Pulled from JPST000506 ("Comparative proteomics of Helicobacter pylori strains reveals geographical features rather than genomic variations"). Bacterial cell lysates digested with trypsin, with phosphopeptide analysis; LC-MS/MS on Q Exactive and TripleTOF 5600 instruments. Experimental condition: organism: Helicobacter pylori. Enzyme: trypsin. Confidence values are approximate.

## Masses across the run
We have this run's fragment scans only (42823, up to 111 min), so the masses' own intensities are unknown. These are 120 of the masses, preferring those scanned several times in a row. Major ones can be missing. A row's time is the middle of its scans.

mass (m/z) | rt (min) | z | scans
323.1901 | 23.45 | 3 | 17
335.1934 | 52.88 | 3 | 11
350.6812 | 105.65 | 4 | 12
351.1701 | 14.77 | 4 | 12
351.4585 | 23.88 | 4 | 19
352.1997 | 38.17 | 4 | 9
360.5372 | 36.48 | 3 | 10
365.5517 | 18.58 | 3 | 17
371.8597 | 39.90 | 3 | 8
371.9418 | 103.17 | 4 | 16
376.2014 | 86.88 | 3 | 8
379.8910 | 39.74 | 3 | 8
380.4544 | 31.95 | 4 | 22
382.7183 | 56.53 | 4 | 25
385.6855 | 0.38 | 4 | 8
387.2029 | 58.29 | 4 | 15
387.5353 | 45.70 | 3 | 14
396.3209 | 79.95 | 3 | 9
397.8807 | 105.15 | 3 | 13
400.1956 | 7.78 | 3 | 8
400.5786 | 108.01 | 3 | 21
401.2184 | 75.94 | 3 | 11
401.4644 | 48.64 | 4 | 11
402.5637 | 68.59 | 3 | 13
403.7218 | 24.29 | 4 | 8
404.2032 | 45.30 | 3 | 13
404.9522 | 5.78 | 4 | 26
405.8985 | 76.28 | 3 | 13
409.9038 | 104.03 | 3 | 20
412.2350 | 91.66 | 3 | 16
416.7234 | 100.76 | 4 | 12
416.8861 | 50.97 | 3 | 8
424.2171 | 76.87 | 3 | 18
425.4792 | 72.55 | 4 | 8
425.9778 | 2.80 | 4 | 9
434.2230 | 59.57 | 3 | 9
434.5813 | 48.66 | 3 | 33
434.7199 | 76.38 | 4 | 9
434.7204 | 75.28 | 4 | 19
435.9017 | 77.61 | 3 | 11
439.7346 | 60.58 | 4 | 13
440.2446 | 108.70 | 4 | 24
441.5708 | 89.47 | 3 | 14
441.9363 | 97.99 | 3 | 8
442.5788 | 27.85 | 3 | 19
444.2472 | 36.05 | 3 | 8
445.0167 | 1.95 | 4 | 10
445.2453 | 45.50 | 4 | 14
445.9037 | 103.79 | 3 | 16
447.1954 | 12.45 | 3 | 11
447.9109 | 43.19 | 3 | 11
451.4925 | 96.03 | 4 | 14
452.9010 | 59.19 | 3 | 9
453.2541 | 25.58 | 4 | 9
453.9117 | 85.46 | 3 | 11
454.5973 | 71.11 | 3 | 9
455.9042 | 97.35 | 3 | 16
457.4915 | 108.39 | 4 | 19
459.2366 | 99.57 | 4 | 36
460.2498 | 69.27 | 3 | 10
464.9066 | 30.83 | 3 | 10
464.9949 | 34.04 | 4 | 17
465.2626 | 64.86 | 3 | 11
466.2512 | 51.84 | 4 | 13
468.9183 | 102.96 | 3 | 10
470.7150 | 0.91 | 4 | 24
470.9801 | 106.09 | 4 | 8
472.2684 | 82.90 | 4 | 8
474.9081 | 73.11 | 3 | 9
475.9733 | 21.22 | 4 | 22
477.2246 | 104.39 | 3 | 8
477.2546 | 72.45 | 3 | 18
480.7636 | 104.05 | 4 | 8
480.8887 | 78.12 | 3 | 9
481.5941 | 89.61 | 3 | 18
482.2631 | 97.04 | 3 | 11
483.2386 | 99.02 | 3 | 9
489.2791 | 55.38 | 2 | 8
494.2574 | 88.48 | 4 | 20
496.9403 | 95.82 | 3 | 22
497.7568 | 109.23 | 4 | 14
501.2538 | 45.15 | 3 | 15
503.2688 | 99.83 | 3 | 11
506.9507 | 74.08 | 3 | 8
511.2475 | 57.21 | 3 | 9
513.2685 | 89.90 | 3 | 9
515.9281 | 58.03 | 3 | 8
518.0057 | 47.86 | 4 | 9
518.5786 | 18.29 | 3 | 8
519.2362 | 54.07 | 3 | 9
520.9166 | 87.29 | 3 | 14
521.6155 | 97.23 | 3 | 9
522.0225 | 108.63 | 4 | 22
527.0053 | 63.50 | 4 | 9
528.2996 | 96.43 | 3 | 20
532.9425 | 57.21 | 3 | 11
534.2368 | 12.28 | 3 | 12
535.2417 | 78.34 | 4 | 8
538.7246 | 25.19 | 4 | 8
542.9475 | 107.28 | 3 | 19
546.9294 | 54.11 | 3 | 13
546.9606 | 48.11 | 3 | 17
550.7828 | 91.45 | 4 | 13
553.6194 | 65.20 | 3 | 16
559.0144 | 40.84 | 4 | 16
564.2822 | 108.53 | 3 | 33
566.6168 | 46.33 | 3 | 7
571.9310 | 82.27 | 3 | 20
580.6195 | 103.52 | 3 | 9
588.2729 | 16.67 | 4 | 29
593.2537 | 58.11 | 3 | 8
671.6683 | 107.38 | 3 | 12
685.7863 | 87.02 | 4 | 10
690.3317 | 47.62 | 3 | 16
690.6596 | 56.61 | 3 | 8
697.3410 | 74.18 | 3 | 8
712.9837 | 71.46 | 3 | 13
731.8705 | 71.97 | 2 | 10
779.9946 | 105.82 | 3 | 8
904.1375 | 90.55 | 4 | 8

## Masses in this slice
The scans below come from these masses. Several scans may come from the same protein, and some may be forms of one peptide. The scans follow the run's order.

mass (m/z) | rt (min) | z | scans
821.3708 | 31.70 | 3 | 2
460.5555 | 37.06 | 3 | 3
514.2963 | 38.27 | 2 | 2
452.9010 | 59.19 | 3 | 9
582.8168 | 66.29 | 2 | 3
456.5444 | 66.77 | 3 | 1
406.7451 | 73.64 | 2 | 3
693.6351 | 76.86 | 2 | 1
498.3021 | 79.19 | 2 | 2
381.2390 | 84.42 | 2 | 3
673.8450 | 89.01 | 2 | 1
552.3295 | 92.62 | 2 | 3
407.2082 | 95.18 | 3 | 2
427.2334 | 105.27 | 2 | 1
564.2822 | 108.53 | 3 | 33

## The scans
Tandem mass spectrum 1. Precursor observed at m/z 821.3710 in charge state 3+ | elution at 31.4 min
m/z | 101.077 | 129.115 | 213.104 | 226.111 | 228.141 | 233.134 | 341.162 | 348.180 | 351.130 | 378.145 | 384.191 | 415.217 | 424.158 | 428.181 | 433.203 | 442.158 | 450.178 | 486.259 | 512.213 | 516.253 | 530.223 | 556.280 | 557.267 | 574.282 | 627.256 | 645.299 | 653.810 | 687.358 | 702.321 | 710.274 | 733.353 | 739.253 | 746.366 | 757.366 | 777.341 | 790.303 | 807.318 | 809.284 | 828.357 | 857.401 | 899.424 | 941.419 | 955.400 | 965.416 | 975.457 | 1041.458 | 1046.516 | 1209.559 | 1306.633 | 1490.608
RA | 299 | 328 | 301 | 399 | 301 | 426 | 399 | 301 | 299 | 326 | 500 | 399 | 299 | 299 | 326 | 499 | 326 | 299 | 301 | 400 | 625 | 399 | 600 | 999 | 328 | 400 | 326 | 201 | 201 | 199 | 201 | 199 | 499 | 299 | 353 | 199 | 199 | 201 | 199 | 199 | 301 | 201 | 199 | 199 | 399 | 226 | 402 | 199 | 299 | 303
Best candidate: ETNNANEAQPSPYATQTAPENSK, probability 0.90
From: Cag pathogenicity island protein 3 (cag3, A0A2Z5VB77)
Fragment annotation: b4-NH3 = 442.158, b5-H2O = 512.213, b5 = 530.223, y5-H2O = 556.280, y5-NH3 = 557.267, y5 = 574.282, y12-NH3(2+) = 645.299, y12(2+) = 653.810, y7 = 746.366, y8-NH3 = 857.401, y9 = 975.457, y10 = 1046.516, y11 = 1209.559, y12 = 1306.633

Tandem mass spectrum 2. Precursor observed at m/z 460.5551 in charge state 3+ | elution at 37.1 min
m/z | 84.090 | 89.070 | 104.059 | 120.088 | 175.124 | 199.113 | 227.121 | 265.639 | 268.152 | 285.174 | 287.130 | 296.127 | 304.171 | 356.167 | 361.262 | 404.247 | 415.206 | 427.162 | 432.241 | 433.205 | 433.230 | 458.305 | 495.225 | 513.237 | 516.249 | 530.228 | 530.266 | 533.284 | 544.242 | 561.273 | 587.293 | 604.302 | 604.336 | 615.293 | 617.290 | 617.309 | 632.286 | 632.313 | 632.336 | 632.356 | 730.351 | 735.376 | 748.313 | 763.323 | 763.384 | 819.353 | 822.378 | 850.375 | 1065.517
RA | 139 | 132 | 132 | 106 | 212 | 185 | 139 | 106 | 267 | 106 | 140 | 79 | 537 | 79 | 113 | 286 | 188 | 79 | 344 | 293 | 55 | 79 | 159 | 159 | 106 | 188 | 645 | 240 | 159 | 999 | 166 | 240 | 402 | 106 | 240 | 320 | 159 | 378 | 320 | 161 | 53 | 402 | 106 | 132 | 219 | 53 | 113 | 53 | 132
Best candidate: RQFEAMSPEER, probability 0.99
From: OorB subunit of 2-oxoglutarate:acceptor oxidoreductase (oorB, O68229)
Fragment annotation: y2-NH3 = 287.130, a3 = 404.247, b3-NH3 = 415.206, b3 = 432.241, y3 = 433.205, y4-NH3 = 513.237, b9-NH3(2+) = 530.228, y4 = 530.266, a4 = 533.284, b4-NH3 = 544.242, b4 = 561.273, b5-NH3 = 615.293, y5 = 617.290, b5 = 632.313, y7 = 819.353, b7 = 850.375

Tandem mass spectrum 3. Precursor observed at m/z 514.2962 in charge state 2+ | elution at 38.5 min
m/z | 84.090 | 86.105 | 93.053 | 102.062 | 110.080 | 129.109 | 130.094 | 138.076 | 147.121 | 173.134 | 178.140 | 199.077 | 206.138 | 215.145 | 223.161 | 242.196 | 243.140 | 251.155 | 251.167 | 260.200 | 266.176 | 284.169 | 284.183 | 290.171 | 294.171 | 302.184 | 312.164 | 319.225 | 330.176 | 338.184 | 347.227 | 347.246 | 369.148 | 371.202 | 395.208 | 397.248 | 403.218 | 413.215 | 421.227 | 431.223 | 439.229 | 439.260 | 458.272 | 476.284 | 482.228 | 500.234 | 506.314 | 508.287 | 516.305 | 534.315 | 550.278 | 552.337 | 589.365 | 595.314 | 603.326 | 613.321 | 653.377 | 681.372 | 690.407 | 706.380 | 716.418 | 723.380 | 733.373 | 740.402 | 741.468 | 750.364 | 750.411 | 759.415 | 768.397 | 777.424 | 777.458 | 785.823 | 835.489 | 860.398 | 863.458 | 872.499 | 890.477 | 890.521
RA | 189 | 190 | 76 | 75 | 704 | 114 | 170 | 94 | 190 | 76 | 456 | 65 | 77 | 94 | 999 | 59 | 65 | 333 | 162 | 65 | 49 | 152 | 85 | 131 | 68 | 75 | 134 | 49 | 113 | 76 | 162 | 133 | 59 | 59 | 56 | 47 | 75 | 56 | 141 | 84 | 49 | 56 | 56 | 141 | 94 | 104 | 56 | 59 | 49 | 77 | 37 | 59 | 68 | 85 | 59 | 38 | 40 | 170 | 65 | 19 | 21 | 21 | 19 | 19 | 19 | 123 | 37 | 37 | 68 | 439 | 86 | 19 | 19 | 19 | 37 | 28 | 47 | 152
Best candidate: HISTIESLK, probability 0.99
From: Cag pathogenicity island protein 24 (cag24, A0A2Z5W8U7)
Fragment annotation: b2 = 251.155, y2 = 260.200, b3 = 338.184, y3 = 347.227, b4-H2O = 421.227, b4 = 439.229, y4-H2O = 458.272, y4 = 476.284, b5-H2O = 534.315, y5 = 589.365, b6 = 681.372, y6 = 690.407, a7 = 740.402, b7-H2O = 750.364, y7-H2O = 759.415, b7 = 768.397, y7 = 777.424, b8-H2O = 863.458, y8-H2O = 872.499, y8 = 890.521

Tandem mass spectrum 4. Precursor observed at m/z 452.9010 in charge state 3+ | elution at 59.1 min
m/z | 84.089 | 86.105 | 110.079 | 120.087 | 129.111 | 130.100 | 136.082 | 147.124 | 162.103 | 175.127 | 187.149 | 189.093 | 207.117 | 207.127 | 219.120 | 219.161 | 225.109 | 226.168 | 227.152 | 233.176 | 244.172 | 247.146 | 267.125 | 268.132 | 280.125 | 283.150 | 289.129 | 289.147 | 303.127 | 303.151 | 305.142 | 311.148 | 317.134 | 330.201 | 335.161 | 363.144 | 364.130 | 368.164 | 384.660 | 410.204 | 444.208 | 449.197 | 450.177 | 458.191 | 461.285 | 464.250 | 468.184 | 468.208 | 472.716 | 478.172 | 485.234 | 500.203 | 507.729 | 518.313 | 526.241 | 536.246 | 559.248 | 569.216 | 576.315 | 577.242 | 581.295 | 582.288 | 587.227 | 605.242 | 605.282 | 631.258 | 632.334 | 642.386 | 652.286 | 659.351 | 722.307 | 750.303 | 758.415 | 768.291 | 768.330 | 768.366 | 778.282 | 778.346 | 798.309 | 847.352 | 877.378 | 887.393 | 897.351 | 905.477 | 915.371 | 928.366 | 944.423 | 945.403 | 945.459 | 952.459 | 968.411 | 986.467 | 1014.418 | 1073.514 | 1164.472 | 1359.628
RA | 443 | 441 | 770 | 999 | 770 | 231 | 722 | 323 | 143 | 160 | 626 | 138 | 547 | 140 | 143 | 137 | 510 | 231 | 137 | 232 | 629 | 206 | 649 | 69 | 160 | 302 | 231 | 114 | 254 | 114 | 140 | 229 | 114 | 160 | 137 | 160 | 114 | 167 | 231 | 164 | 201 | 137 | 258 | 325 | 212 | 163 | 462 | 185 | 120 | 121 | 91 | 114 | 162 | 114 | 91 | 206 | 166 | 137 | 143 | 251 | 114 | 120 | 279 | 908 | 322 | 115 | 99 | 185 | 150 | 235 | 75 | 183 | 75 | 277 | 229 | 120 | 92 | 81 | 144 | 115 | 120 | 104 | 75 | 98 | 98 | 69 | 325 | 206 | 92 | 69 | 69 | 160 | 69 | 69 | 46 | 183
Best candidate: HSQDHYFVVPK, probability 0.75
From: Glutamyl-tRNA(Gln) amidotransferase subunit C (gatC, O25626), if the peptide is right
Fragment annotation: b5(2+) = 303.127, b6(2+) = 384.660, b4-H2O = 450.177, b7(2+) = 458.191, b4 = 468.184, b8(2+) = 507.729, b5-H2O = 587.227, b5 = 605.242, b6-H2O = 750.303, b7-H2O = 897.351, b7 = 915.371

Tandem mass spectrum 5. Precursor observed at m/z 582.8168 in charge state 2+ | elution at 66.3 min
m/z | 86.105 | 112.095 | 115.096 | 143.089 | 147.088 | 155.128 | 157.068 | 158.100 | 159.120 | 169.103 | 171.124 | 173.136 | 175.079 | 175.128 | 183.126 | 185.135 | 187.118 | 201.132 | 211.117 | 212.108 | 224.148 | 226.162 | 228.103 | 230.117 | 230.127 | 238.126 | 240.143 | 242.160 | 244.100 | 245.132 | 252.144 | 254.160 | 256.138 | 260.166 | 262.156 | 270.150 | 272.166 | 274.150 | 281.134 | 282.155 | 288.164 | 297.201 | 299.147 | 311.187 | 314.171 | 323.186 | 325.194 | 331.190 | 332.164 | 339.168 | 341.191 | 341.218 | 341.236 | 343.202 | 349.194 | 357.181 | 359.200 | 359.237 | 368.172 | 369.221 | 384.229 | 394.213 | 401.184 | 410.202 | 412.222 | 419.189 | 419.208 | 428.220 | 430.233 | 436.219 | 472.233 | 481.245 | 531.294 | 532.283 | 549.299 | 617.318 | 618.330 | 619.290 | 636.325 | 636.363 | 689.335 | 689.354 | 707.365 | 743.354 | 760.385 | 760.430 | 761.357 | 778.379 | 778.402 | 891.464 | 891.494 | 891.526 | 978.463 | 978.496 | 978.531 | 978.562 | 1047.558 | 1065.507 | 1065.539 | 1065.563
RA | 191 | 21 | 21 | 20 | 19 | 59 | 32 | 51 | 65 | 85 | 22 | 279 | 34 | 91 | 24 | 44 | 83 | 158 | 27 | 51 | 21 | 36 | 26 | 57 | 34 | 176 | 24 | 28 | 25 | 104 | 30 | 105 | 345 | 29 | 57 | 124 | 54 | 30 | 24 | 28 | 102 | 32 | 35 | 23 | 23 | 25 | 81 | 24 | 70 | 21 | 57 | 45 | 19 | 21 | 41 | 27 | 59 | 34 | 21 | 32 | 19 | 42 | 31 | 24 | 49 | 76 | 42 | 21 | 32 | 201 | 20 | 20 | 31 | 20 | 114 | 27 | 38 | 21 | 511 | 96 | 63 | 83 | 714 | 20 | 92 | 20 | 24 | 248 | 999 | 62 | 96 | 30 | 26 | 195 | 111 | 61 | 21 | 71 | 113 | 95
Best candidate: VSSIAASISSSR, probability 0.99
From: Penicillin-binding protein activator LpoB (lpoB, A0AB37UYN0)
Fragment annotation: y4-NH3 = 419.189, y4 = 436.219, y10-NH3(2+) = 481.245, y5-H2O = 531.294, y5-NH3 = 532.283, y5 = 549.299, y6-H2O = 618.330, y6 = 636.325, y7-H2O = 689.354, y7 = 707.365, y8-H2O = 760.385, y8 = 778.402, y9 = 891.494, y10 = 978.531, y11-H2O = 1047.558, y11 = 1065.563

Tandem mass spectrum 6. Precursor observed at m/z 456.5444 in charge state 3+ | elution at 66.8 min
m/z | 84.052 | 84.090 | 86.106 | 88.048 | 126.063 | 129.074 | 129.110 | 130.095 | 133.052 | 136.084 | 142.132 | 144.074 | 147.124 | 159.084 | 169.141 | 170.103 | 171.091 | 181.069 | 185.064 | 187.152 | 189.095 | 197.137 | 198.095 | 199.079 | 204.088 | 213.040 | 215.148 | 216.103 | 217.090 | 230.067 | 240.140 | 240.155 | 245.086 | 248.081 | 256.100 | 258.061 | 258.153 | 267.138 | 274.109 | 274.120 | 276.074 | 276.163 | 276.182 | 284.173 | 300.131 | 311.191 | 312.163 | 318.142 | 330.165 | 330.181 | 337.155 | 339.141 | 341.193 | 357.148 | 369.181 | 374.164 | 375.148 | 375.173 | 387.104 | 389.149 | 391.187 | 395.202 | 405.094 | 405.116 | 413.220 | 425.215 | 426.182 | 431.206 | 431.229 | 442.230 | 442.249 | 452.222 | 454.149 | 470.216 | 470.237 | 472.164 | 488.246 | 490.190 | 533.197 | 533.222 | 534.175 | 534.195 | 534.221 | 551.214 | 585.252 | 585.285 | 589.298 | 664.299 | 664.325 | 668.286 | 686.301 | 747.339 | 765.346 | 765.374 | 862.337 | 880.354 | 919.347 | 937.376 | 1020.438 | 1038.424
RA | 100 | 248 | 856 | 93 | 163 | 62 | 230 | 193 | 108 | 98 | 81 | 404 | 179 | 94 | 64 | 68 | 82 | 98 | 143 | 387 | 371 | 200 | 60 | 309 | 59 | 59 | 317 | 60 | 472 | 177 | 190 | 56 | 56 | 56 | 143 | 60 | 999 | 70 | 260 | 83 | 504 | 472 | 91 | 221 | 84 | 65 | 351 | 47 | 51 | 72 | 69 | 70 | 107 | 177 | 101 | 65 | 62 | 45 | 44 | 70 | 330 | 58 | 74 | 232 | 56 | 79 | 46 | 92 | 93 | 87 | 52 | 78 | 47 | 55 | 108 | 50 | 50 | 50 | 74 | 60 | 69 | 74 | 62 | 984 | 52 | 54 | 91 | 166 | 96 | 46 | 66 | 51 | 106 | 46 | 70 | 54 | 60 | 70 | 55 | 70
Best candidate: DTLTGDTLC[Carbamidomethyl]DEK, probability 0.99
From: Elongation factor G (fusA, P56002)
Fragment annotation: b3 = 330.165, y6-H2O(2+) = 374.164, y3 = 391.187, b4 = 431.206, b5-H2O = 470.216, y4-H2O = 533.197, y4-NH3 = 534.195, y4 = 551.214, b6-H2O = 585.252, y5 = 664.299, b7-H2O = 686.301, y6-H2O = 747.339, y6 = 765.346, y8 = 937.376, y9-H2O = 1020.438, y9 = 1038.424

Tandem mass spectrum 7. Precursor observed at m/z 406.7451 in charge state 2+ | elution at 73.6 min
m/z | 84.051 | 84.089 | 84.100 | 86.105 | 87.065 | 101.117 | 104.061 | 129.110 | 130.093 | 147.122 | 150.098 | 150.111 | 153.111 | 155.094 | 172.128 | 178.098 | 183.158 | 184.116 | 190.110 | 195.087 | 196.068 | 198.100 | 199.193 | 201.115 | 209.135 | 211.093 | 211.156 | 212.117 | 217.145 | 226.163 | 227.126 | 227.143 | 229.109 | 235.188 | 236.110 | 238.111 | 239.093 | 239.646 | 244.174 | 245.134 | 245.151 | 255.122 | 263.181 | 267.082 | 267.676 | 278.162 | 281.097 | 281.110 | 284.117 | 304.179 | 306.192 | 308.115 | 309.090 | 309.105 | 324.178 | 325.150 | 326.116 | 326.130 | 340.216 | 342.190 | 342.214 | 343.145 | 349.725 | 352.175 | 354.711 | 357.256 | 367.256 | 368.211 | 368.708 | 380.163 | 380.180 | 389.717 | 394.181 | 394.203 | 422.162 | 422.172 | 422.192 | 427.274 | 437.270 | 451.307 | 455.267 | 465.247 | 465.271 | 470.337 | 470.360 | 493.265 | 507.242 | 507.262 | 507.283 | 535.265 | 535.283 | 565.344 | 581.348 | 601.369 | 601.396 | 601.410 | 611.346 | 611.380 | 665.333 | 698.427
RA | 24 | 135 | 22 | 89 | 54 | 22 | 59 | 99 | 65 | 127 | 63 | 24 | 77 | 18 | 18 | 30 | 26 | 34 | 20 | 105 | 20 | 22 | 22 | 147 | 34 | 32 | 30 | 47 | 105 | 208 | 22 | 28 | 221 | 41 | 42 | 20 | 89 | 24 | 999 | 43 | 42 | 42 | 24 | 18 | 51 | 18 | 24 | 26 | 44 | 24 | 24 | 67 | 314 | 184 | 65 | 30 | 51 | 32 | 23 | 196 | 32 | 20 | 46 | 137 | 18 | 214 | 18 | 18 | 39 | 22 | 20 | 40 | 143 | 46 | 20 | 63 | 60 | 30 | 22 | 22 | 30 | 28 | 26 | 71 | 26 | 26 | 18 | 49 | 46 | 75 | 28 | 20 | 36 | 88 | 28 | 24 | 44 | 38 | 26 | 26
Best candidate: NPMLLPK, probability 0.90
From: Large ribosomal subunit protein uL5 (rplE, Q9ZJS4)
Fragment annotation: y2-NH3 = 227.143, b3-NH3 = 326.116, b3 = 343.145, y6(2+) = 349.725, y3 = 357.256, y4 = 470.337, y5 = 601.369, y6 = 698.427

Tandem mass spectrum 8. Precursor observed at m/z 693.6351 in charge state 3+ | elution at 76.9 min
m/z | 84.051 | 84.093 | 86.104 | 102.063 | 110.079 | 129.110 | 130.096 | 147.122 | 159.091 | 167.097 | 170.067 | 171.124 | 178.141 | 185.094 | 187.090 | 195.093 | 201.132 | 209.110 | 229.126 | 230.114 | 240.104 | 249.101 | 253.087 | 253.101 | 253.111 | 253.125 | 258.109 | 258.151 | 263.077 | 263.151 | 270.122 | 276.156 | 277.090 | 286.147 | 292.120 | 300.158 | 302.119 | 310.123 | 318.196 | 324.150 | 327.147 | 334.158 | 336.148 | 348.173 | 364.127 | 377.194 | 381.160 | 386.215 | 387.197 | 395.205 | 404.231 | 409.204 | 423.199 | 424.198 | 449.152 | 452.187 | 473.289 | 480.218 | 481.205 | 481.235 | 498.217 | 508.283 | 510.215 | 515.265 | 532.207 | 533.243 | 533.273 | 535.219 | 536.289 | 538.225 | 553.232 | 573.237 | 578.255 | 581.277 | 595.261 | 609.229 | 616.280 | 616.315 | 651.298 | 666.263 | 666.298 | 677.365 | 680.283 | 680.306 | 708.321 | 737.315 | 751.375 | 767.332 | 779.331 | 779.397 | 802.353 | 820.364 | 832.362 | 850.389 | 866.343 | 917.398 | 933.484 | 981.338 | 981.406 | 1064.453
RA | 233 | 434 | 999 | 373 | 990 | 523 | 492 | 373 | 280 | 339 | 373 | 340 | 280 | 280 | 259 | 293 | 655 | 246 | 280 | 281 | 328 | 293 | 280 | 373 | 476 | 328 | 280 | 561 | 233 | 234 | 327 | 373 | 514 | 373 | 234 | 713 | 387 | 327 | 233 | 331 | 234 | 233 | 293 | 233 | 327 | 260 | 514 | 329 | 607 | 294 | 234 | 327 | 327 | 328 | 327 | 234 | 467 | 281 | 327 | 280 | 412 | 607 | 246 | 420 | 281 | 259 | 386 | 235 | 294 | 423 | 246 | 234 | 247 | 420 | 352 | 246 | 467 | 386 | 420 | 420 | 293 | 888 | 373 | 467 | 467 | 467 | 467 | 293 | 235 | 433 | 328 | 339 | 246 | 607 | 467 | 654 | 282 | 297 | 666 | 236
Best candidate: IGEVHDGAATM[Oxidation]DWM[Oxidation]EQEK, probability 0.90
From: Elongation factor G (fusA, P56002)
Fragment annotation: imm. W = 159.091, y2 = 276.156, b3 = 300.158, a5 = 508.283, b5 = 536.289, b6 = 651.298, y5 = 680.283, b7 = 708.321, b9 = 850.389, y7-CH4SO = 917.398, y7 = 981.406

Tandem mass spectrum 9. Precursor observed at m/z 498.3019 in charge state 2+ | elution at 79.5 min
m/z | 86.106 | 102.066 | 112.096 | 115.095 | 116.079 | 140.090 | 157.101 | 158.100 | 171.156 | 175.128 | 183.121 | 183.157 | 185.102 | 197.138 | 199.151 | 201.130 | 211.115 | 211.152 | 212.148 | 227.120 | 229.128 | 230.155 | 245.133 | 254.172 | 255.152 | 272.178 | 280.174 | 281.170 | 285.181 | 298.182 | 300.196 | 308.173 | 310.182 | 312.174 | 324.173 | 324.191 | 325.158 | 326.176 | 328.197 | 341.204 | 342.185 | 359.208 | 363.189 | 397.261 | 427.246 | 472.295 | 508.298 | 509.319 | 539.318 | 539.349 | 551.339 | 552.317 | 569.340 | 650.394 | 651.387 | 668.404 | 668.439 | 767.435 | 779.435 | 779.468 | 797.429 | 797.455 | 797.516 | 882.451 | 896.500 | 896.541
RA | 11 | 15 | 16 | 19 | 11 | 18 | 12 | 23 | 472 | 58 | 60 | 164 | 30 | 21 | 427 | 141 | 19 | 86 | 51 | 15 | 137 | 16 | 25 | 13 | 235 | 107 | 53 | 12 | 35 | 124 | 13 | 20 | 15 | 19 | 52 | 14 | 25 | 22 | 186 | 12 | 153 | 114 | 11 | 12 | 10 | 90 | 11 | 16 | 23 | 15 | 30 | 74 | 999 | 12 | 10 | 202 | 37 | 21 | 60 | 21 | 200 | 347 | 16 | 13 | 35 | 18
Best candidate: VVEVPISPR, probability 0.99
From: Cag pathogenicity island protein 3 (cag3, A0A2Z5VB77)
Fragment annotation: a3 = 300.196, b3-H2O = 310.182, y3 = 359.208, y4 = 472.295, y5-H2O = 551.339, y5-NH3 = 552.317, y5 = 569.340, y6-H2O = 650.394, y6-NH3 = 651.387, y6 = 668.404, y7-H2O = 779.435, y7 = 797.455

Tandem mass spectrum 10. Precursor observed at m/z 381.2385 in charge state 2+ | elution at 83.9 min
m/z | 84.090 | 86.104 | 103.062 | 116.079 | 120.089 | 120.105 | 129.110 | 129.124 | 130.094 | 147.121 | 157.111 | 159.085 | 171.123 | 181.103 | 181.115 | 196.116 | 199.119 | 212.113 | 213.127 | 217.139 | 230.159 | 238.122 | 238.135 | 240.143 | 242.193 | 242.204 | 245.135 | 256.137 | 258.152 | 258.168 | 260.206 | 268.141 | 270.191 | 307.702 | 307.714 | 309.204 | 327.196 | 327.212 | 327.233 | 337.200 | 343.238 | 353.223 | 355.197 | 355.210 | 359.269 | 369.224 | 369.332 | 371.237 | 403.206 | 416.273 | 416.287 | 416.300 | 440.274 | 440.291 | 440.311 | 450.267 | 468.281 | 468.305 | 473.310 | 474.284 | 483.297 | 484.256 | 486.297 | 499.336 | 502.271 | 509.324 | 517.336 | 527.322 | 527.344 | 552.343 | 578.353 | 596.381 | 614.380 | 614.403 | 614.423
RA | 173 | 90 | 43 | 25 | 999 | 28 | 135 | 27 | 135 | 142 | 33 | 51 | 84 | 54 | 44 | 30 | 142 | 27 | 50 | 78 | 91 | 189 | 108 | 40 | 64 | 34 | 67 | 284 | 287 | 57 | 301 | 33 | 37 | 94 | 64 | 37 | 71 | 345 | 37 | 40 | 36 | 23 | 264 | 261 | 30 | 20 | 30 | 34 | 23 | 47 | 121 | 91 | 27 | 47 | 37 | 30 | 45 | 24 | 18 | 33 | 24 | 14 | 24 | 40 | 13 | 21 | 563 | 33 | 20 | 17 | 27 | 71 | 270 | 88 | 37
Best candidate: FPTGVLK, probability 0.98
From: OorB subunit of 2-oxoglutarate:acceptor oxidoreductase (oorB, O68229)
Fragment annotation: a2 = 217.139, y6(2+) = 307.702, y3 = 359.269, b4 = 403.206, y4 = 416.287, b5-H2O = 484.256, y5-H2O = 499.336, b5 = 502.271, y5 = 517.336, y6-H2O = 596.381, y6 = 614.380

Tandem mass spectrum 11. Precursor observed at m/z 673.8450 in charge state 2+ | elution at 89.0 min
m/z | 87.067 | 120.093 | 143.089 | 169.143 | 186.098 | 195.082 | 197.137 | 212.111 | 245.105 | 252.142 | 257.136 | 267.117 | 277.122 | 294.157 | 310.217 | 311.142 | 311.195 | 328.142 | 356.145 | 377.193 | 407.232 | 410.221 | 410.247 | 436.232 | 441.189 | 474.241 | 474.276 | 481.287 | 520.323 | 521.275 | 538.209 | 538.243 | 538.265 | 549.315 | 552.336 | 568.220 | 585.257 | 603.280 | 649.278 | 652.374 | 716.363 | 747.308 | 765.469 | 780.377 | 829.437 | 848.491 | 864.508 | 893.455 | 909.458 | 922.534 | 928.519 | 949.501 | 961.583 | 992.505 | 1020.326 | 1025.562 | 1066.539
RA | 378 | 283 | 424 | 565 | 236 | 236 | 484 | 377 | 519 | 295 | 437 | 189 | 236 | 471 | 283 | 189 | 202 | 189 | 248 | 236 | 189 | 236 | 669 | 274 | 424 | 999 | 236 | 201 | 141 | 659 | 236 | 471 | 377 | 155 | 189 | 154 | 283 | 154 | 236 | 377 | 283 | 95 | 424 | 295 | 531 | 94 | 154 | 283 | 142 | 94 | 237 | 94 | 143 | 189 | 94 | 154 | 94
Best candidate: AADPVLLEPM[Oxidation]M[Oxidation]K, probability 0.90
From: Elongation factor G (fusA, P56002) (or a close relative)
Fragment annotation: y2-NH3 = 277.122, y2 = 294.157, y3-CH4SO = 377.193, b5-H2O = 436.232, y3 = 441.189, y4-CH4SO = 474.241, y4 = 538.243, b6-H2O = 549.315, y5-H2O = 649.278, y6 = 780.377, y7 = 893.455, y8 = 992.505

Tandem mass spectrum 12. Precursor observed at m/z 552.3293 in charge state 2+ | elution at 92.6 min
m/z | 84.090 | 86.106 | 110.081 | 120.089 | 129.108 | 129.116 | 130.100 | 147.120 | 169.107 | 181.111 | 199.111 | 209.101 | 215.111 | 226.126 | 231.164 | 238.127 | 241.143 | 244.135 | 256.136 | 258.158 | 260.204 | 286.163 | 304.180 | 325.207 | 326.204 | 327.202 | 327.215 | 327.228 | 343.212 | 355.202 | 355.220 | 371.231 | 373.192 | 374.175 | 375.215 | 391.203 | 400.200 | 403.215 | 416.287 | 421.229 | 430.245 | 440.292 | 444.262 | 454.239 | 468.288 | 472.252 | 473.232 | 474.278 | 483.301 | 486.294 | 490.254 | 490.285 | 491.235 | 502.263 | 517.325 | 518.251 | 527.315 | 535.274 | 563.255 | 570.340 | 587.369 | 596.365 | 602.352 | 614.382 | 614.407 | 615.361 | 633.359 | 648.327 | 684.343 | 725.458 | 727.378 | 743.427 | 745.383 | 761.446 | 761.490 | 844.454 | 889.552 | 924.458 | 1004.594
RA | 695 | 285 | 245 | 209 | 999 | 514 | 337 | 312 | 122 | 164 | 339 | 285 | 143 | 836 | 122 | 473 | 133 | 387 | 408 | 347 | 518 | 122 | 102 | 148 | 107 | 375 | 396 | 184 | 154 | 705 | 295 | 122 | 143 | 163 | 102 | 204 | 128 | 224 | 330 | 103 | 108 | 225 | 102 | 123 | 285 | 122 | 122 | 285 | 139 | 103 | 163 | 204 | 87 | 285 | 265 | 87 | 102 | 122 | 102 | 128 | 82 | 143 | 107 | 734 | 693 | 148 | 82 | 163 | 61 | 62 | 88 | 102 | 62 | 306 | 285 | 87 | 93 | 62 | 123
Against scan 10, this peptide measures about 342.18 Da heavier. The peaks in common include scan 10's y4, y5 and y6. Moved by the same mass: scan 10's b4 to 745.383 (b7 here), b5 to 844.454 (b8 here).
Best candidate: VDKFPTGVLK, probability 0.90
From: OorB subunit of 2-oxoglutarate:acceptor oxidoreductase (oorB, O68229)
Fragment annotation: b7(2+) = 373.192, y4 = 416.287, b4-H2O = 472.252, b4-NH3 = 473.232, b4 = 490.254, y5 = 517.325, y6-H2O = 596.365, y6 = 614.382, b7-H2O = 727.378, y7-H2O = 743.427, b7 = 745.383, y7 = 761.446, b8 = 844.454, y8 = 889.552, y9 = 1004.594

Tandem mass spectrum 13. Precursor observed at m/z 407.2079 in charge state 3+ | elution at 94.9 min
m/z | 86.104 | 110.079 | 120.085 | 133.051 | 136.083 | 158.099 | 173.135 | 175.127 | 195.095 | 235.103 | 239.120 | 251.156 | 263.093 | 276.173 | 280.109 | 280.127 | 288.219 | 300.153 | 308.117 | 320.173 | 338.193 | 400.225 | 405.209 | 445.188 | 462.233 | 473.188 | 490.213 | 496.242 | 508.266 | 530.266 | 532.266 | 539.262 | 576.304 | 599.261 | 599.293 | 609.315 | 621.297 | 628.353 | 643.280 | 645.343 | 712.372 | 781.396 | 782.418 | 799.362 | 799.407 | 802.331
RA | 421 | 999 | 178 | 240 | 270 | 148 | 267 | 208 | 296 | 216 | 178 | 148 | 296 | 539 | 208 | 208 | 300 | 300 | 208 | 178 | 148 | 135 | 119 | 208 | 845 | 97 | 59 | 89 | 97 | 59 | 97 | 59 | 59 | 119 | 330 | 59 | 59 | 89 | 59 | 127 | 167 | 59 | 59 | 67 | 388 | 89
Best candidate: C[Carbamidomethyl]FLSLHGETR, probability 0.99
From: Cag pathogenicity island protein 24 (cag24, A0A2Z5W8U7)
Fragment annotation: a2 = 280.109, y5(2+) = 300.153, y3 = 405.209, y4 = 462.233, b4-H2O = 490.213, y5 = 599.293, b5 = 621.297, y6 = 712.372, y7-H2O = 781.396, y7 = 799.407

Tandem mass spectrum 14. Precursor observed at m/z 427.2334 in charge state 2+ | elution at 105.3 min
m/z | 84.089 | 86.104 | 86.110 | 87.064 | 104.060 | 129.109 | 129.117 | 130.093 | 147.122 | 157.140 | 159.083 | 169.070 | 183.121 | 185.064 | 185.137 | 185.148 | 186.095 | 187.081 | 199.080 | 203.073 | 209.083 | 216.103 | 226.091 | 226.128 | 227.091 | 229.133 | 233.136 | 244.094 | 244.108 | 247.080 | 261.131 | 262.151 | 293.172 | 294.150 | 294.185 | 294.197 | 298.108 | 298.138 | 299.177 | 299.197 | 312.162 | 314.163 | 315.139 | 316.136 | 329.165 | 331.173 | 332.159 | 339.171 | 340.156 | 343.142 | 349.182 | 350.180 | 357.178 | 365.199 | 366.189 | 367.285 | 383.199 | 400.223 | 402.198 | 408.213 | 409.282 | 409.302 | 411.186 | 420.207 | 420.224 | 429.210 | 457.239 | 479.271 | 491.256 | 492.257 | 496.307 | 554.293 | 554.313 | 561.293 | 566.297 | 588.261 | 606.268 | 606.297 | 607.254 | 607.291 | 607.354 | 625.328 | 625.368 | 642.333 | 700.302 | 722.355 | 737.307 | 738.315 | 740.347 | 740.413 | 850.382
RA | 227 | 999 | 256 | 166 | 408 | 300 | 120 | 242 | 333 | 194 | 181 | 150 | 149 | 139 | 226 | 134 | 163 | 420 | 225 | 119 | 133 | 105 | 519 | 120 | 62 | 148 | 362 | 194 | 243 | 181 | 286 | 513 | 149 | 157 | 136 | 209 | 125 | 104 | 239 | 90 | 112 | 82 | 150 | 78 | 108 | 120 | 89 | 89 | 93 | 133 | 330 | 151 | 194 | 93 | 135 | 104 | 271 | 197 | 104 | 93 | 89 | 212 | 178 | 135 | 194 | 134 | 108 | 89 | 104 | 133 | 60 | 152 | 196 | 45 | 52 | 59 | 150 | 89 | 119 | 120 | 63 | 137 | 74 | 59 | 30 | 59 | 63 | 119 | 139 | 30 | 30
Best candidate: IDAPYFK, probability 0.90
From: DNA polymerase I (polA, P56105)
Fragment annotation: y3 = 457.239, y4 = 554.293, y5 = 625.328, y6 = 740.347

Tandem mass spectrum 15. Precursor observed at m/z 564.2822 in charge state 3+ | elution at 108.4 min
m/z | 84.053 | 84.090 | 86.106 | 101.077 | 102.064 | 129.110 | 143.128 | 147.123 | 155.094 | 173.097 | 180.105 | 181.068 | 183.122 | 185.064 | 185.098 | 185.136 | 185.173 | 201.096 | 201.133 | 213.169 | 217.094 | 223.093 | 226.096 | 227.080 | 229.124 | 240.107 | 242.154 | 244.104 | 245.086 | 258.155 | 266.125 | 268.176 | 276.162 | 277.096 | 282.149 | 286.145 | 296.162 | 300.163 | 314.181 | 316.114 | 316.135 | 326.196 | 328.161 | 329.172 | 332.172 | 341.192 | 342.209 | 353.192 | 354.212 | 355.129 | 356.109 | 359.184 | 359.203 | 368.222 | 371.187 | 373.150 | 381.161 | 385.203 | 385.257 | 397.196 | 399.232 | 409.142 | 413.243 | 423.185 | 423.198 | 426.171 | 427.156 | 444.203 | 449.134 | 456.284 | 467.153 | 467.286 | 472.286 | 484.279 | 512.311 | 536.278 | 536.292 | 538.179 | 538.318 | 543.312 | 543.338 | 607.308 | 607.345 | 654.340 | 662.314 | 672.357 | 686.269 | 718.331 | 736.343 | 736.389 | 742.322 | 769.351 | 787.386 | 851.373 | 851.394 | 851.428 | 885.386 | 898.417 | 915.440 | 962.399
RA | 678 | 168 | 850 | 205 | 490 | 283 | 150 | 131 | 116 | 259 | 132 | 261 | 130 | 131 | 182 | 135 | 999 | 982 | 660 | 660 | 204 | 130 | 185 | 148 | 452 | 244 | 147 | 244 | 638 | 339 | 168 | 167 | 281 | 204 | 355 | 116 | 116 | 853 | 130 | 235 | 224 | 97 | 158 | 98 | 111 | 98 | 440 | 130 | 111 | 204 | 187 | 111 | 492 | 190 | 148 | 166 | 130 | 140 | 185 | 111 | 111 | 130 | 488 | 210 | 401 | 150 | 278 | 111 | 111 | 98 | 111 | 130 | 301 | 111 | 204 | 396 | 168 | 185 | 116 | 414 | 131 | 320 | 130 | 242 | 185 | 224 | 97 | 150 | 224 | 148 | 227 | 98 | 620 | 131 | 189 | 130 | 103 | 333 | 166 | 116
Best candidate: LVEAVAEQDEALM[Oxidation]EK, probability 0.90
From: Elongation factor G (fusA, P56002)
Fragment annotation: b4 = 413.243, y3 = 423.185, b5 = 512.311, y4 = 536.278, y5-CH4SO = 543.312, y5 = 607.308, y6-CH4SO = 672.357, y6-H2O = 718.331, y6 = 736.343, y7 = 851.373, y8-CH4SO = 915.440, y8-NH3 = 962.399

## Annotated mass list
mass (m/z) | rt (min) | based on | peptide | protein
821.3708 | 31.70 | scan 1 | ETNNANEAQPSPYATQTAPENSK | cag3
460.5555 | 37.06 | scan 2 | RQFEAMSPEER | oorB
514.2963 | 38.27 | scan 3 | HISTIESLK | cag24
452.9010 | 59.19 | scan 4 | HSQDHYFVVPK (uncertain) | gatC, if the peptide is right
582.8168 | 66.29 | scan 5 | VSSIAASISSSR | lpoB
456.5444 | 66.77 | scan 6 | DTLTGDTLC[Carbamidomethyl]DEK | fusA
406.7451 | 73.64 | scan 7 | NPMLLPK | rplE
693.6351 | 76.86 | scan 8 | IGEVHDGAATM[Oxidation]DWM[Oxidation]EQEK | fusA
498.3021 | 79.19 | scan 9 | VVEVPISPR | cag3
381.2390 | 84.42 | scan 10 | FPTGVLK | oorB
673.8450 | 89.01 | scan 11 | AADPVLLEPM[Oxidation]M[Oxidation]K | fusA (or a close relative)
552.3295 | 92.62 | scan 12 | VDKFPTGVLK | oorB
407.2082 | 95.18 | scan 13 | C[Carbamidomethyl]FLSLHGETR | cag24
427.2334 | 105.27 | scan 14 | IDAPYFK | polA
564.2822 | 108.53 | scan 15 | LVEAVAEQDEALM[Oxidation]EK | fusA

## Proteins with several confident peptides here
- Scans 1 and 9: 2 peptides of Cag pathogenicity island protein 3 (cag3, A0A2Z5VB77). These scans cover residues 260-282 and 348-356 of its 481 residues.
- Scans 2, 10 and 12: 3 peptides of OorB subunit of 2-oxoglutarate:acceptor oxidoreductase (oorB, O68229). These scans cover residues 231-251 of its 274 residues.
- Scans 3 and 13: 2 peptides of Cag pathogenicity island protein 24 (cag24, A0A2Z5W8U7). These scans cover residues 150-159 and 186-194 of its 207 residues.
- Scans 6, 8, 11 and 15: 4 peptides of Elongation factor G (fusA, P56002). These scans cover residues 40-57, 215-229, 382-393 and 595-606 of its 692 residues. 1 of the peptides could also come from a close relative.